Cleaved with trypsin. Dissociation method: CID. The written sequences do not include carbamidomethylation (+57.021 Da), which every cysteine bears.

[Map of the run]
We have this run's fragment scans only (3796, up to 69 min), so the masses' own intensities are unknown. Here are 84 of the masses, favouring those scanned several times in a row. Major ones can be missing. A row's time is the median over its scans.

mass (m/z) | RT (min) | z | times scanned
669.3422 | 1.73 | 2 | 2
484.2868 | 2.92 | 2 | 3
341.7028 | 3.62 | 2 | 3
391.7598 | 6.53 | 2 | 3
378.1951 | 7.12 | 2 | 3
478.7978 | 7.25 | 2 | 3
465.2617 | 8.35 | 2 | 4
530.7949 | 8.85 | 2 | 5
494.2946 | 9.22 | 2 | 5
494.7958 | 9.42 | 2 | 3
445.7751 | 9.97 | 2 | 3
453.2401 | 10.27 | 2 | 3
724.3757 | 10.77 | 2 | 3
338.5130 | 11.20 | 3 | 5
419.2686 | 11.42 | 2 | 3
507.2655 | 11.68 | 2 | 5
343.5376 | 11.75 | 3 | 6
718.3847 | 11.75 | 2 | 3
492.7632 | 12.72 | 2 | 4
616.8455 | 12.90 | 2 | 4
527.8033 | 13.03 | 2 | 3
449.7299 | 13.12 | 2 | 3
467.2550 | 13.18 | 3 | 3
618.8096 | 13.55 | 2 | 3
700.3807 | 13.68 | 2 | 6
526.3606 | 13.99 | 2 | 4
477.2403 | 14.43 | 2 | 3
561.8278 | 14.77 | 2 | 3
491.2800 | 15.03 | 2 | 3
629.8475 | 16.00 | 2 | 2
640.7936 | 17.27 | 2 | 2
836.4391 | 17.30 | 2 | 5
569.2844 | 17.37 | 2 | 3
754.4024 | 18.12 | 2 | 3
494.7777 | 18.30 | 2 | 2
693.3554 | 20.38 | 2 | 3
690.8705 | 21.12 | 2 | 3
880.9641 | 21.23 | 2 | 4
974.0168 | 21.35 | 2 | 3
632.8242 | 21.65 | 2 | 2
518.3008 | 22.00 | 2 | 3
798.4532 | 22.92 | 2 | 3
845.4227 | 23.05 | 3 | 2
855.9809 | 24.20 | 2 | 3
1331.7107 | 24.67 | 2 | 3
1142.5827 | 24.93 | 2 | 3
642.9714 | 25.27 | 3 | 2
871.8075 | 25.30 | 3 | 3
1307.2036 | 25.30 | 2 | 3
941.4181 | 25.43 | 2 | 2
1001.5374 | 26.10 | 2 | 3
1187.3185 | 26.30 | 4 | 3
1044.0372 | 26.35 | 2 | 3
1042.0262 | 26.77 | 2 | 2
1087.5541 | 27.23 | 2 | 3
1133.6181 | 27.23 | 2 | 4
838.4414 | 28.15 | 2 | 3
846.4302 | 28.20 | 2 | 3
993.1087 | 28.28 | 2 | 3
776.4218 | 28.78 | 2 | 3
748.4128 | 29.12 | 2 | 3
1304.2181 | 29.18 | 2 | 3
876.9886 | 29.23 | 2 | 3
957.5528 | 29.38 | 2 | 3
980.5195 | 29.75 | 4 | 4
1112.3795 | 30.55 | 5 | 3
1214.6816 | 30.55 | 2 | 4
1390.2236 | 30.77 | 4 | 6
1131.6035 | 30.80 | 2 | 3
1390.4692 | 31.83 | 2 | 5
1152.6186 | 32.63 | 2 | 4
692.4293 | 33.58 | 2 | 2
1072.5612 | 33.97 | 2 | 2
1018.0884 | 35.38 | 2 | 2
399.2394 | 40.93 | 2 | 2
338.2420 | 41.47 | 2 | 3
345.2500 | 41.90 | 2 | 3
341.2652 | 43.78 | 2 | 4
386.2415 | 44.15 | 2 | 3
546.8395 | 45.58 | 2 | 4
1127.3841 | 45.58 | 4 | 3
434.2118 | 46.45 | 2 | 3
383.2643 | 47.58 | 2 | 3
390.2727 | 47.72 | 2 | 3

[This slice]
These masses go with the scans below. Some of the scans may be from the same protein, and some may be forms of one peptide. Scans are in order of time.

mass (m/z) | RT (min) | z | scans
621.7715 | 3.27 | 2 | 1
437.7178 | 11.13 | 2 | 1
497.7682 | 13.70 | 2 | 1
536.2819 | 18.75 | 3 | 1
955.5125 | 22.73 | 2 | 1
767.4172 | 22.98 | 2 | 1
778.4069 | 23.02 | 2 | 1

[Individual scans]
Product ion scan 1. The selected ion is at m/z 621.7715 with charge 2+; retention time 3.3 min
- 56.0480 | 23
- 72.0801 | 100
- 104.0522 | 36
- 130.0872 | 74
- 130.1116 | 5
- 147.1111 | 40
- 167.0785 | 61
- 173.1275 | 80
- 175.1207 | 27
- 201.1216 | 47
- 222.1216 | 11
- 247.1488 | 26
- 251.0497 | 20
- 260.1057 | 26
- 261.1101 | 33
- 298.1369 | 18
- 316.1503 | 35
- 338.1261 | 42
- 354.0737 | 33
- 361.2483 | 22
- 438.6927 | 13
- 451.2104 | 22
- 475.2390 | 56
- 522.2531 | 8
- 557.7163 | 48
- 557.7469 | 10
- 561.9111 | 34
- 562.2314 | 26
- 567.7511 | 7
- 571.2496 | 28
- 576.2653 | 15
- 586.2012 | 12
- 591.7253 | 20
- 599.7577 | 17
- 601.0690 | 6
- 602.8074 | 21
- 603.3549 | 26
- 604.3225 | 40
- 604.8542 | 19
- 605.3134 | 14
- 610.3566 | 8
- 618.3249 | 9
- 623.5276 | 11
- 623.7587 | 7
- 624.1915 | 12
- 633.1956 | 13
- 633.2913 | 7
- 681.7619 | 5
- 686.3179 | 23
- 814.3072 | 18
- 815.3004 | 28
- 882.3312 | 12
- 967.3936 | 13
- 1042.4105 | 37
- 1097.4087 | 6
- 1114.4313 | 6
Interpreted peaks: 72.0801 -> Imm-V, 130.0872 -> y1-NH3, 147.1111 -> y1, 173.1275 -> a2, 201.1216 -> b2, 338.1261 -> b3, 451.2104 -> b4, 562.2314 -> y9-H2O++, 571.2496 -> y9++, 967.3936 -> b8, 1042.4105 -> y8
Peptide matches:
* TVDLNNCQEK plus a sodium ion in place of a proton (+21.982 Da), site not determined (90%)

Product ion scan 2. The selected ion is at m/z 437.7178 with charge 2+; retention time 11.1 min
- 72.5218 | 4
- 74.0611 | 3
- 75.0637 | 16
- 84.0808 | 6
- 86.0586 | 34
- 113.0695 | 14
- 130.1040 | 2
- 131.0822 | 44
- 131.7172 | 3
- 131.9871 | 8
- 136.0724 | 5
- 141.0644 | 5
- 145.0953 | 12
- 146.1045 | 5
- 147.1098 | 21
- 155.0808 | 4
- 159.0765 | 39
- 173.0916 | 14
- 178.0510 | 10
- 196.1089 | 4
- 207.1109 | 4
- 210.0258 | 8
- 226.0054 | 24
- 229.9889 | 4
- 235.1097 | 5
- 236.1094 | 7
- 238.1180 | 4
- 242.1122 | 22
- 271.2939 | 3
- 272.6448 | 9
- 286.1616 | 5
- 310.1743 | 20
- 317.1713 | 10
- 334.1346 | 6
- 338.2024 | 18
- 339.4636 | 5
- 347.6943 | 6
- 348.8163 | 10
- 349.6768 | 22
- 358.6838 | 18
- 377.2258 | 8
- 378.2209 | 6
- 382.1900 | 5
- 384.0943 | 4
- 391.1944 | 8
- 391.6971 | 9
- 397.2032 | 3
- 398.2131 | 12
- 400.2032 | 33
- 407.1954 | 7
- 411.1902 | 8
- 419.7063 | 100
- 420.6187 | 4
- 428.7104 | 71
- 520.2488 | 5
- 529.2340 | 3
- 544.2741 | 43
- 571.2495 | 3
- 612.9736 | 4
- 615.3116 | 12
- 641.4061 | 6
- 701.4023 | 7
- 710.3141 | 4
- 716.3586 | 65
Interpreted peaks: 74.0611 -> Imm-T, 84.0808 -> Imm-K-NH3, 131.0822 -> a2, 141.0644 -> b2-H2O, 145.0953 -> internal TA-CO, 155.0808 -> internal TA-H2O, 159.0765 -> b2, 173.0916 -> internal TA, 242.1122 -> b3-H2O, 272.6448 -> y4++, 310.1743 -> y2, 349.6768 -> y6-H2O++, 358.6838 -> y6++, 397.2032 -> y3, 400.2032 -> y7-H2O++, 428.7104 -> p-H2O++, 544.2741 -> y4, 615.3116 -> y5, 710.3141 -> b7-H2O, 716.3586 -> y6
Peptide matches:
* GTTAFSYK (98%)

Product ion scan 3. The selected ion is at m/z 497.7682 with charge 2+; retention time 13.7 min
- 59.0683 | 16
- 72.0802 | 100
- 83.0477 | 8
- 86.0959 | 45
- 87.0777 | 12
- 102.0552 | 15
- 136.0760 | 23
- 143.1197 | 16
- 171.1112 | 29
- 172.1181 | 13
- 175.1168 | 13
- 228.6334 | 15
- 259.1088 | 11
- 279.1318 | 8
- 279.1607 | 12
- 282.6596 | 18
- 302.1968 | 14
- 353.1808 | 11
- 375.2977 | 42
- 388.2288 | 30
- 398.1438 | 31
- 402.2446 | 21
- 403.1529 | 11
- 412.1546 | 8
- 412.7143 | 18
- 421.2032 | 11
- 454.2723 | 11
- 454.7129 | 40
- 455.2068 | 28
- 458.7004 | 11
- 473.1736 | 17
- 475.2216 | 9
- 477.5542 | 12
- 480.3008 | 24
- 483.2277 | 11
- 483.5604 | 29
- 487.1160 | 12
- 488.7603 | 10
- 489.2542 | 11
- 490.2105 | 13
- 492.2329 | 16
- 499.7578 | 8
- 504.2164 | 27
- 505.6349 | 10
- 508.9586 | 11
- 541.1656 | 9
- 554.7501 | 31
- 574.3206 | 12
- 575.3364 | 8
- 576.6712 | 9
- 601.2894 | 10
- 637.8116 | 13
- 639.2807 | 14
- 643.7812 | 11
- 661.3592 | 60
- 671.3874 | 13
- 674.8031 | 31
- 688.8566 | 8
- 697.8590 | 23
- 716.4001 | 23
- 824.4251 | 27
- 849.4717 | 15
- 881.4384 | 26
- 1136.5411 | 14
Interpreted peaks: 72.0802 -> Imm-V, 86.0959 -> Imm-L/I, 136.0760 -> Imm-Y, 143.1197 -> a2, 171.1112 -> b2, 175.1168 -> y1, 388.2288 -> y3, 412.7143 -> y7++, 421.2032 -> b4, 488.7603 -> p-H2O++, 489.2542 -> p-NH3++, 574.3206 -> y5, 661.3592 -> y6, 824.4251 -> y7, 881.4384 -> y8
Peptide matches:
* LGYSSVVNR (99%)

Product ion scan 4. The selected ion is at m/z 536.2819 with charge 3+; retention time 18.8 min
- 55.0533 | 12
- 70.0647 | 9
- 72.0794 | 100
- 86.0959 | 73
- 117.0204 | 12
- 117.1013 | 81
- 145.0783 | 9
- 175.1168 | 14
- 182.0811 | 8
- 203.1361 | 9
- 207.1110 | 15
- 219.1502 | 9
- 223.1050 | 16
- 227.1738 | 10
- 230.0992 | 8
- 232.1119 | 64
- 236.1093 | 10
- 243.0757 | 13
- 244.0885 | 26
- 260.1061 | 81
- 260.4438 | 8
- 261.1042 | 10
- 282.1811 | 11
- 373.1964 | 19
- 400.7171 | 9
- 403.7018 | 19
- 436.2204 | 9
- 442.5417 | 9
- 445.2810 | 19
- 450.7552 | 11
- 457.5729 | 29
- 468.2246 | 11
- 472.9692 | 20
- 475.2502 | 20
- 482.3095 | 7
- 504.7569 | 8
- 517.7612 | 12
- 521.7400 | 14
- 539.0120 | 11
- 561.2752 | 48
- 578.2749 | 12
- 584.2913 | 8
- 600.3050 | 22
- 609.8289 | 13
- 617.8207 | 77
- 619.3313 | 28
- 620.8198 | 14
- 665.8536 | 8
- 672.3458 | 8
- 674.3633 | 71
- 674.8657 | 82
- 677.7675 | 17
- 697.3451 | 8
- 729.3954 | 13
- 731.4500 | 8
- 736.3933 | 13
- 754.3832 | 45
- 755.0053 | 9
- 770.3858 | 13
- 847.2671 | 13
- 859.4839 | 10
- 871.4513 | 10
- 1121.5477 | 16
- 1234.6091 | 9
Interpreted peaks: 72.0794 -> Imm-V, 86.0959 -> Imm-L/I, 175.1168 -> y1, 227.1738 -> internal LL, 232.1119 -> a2, 260.1061 -> b2, 373.1964 -> b3, 400.7171 -> y6++, 517.7612 -> y8++, 561.2752 -> y9++, 600.3050 -> y4, 617.8207 -> y10++, 665.8536 -> y11-NH3++, 674.3633 -> y11++, 674.8657 -> y11++ isotope, 754.3832 -> y12++, 871.4513 -> y7, 1121.5477 -> y9
Peptide matches:
* VCLLSYASLCHKR (90%)

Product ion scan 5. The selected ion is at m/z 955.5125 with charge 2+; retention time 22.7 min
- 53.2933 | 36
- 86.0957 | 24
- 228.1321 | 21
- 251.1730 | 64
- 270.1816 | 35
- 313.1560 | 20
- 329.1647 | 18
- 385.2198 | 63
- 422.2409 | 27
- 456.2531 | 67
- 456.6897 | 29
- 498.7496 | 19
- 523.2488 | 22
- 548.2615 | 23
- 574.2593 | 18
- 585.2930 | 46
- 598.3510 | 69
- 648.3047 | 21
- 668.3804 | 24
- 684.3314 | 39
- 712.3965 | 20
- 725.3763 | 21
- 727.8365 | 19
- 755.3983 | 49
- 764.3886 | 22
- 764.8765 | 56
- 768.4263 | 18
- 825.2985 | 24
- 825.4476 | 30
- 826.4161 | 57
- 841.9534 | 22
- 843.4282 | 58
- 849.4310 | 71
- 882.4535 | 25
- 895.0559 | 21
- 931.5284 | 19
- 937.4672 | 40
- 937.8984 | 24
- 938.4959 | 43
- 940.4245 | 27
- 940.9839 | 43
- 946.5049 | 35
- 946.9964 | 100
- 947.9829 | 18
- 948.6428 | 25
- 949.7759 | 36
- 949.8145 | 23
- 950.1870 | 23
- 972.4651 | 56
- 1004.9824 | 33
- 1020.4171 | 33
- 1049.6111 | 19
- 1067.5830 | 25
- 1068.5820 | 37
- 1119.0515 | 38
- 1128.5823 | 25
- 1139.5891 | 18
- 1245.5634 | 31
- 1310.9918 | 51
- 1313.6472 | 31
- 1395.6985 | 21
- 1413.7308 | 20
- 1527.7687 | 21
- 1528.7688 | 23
Interpreted peaks: 86.0957 -> Imm-L/I, 228.1321 -> internal IN, 270.1816 -> b3, 385.2198 -> y3, 456.2531 -> y4, 585.2930 -> y5, 598.3510 -> b6, 712.3965 -> b7, 755.3983 -> y7, 764.3886 -> y14++, 826.4161 -> b8-NH3, 843.4282 -> b8, 849.4310 -> y16++, 882.4535 -> b17++, 937.4672 -> y9-NH3, 938.4959 -> b9-H2O, 946.5049 -> p-H2O++, 946.9964 -> p-NH3++, 1067.5830 -> y10, 1395.6985 -> y13-H2O, 1413.7308 -> y13, 1527.7687 -> y14, 1528.7688 -> y14 isotope
Peptide matches:
* VIGINTNMIQAGLEAHTK (99%)

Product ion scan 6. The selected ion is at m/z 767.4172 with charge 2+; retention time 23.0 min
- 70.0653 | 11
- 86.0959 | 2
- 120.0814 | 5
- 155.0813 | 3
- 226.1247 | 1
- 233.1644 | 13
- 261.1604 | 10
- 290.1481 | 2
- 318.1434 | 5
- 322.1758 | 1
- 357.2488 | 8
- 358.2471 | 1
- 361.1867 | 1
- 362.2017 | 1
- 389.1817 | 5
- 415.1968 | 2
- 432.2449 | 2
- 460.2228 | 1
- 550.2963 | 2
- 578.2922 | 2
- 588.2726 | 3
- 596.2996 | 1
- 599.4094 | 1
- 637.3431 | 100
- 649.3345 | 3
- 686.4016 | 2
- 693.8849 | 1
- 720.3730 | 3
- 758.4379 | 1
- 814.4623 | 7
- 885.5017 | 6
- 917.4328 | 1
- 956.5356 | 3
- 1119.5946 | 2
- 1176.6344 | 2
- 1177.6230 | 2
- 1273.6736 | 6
Interpreted peaks: 70.0653 -> Imm-P, 86.0959 -> Imm-L/I, 120.0814 -> Imm-F, 155.0813 -> internal PG, 233.1644 -> a2, 261.1604 -> b2, 318.1434 -> internal PGY, 357.2488 -> y3, 389.1817 -> internal PGYA, 578.2922 -> b5, 637.3431 -> y13++, 649.3345 -> b6, 686.4016 -> y6, 693.8849 -> y14++, 720.3730 -> b7, 814.4623 -> y8, 885.5017 -> y9, 956.5356 -> y10, 1119.5946 -> y11, 1176.6344 -> y12, 1273.6736 -> y13
Peptide matches:
* FLPGYAAGASELPLK (99%)

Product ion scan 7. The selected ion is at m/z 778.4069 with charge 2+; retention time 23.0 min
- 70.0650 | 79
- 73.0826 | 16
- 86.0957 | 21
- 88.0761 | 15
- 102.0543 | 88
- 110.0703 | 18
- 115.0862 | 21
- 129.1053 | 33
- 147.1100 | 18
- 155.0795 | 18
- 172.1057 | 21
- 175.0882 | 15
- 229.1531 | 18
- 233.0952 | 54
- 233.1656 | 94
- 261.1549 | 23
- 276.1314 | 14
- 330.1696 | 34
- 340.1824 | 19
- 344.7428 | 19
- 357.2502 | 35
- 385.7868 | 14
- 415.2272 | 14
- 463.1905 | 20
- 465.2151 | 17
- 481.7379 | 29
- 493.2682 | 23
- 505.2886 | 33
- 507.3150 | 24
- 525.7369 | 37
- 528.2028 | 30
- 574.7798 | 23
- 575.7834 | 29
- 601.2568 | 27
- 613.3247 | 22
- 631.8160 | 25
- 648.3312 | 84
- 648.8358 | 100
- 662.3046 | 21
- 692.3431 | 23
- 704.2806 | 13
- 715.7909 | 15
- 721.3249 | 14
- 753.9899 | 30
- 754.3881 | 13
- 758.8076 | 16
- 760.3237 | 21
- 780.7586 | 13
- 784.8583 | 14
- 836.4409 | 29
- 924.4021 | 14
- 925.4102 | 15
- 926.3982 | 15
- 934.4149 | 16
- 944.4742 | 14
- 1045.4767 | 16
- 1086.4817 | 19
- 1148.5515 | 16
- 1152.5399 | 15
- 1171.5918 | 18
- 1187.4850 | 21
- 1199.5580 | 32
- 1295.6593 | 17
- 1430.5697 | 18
Interpreted peaks: 70.0650 -> Imm-P, 86.0957 -> Imm-L/I, 147.1100 -> y1, 233.1656 -> a2, 261.1549 -> b2, 357.2502 -> y3, 415.2272 -> b4, 648.3312 -> y13++, 648.8358 -> y13++ isotope, 836.4409 -> y8, 1086.4817 -> b11, 1199.5580 -> b12, 1295.6593 -> y13
Peptide matches:
* FLPGYAAGASELPLK with a sodium ion in place of a proton (+21.982 Da) (unlocalised) (30%)

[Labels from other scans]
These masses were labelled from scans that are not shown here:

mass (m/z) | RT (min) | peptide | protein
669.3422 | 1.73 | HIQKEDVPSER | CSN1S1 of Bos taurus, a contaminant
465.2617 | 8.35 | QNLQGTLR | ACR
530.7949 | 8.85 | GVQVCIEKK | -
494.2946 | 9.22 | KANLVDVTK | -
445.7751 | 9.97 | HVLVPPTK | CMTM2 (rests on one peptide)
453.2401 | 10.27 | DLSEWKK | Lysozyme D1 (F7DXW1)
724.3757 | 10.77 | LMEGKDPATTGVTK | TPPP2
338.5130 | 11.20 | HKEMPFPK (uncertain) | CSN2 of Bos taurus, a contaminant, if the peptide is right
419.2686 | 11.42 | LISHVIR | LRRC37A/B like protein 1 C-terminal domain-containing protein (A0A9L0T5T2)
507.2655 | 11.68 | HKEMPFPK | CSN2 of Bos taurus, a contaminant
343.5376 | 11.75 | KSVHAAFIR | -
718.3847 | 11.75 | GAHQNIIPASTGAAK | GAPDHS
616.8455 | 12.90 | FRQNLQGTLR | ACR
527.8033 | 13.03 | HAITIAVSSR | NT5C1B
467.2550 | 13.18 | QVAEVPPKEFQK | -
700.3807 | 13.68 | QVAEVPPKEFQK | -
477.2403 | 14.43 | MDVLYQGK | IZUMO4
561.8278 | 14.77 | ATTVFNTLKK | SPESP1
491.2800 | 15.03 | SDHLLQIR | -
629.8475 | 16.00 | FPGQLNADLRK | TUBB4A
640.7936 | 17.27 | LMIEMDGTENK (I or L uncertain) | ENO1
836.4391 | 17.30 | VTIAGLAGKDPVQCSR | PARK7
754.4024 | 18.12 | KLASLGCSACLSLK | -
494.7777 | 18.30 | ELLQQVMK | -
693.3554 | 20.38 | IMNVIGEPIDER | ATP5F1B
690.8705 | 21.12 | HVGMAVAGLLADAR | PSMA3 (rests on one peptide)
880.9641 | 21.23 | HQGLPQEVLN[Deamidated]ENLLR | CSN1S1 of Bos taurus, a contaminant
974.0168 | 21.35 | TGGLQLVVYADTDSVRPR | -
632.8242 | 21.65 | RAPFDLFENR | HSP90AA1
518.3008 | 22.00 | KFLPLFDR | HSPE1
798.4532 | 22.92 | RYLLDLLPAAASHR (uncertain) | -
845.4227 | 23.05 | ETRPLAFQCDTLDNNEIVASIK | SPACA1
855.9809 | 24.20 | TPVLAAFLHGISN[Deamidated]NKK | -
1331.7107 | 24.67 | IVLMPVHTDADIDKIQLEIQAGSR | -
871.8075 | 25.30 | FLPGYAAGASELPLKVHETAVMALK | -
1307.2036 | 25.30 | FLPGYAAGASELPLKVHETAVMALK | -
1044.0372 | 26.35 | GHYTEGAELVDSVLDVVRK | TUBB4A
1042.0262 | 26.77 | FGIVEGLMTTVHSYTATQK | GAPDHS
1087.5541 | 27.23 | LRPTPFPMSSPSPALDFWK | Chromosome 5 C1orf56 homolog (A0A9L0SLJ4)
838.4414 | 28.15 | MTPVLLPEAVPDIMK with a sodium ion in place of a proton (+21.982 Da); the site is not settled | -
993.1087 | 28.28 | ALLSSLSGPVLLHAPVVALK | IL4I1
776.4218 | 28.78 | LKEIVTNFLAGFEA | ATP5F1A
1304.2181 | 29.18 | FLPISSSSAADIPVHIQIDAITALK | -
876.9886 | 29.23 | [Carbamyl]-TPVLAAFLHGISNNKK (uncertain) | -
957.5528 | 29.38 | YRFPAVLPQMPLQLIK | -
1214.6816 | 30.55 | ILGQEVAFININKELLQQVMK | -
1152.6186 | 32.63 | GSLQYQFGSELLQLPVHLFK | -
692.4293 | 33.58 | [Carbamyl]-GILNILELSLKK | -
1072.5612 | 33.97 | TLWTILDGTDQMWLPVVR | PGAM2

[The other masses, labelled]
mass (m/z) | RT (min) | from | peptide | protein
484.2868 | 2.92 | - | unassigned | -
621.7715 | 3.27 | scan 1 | TVDLNNCQEK with a sodium ion in place of a proton (+21.982 Da) (unlocalised) | -
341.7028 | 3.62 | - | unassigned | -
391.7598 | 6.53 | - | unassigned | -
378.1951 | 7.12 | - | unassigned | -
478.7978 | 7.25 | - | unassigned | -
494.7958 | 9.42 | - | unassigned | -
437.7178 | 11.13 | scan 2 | GTTAFSYK | -
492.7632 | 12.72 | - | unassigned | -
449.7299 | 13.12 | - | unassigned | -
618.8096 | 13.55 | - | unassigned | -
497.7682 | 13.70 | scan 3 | LGYSSVVNR | -
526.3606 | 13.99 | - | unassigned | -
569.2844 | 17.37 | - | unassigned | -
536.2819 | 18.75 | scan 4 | VCLLSYASLCHKR | -
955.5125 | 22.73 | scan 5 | VIGINTNMIQAGLEAHTK | -
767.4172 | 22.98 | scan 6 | FLPGYAAGASELPLK | -
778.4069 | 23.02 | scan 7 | FLPGYAAGASELPLK with a sodium ion in place of a proton (+21.982 Da) (unlocalised) (only a guess) | -
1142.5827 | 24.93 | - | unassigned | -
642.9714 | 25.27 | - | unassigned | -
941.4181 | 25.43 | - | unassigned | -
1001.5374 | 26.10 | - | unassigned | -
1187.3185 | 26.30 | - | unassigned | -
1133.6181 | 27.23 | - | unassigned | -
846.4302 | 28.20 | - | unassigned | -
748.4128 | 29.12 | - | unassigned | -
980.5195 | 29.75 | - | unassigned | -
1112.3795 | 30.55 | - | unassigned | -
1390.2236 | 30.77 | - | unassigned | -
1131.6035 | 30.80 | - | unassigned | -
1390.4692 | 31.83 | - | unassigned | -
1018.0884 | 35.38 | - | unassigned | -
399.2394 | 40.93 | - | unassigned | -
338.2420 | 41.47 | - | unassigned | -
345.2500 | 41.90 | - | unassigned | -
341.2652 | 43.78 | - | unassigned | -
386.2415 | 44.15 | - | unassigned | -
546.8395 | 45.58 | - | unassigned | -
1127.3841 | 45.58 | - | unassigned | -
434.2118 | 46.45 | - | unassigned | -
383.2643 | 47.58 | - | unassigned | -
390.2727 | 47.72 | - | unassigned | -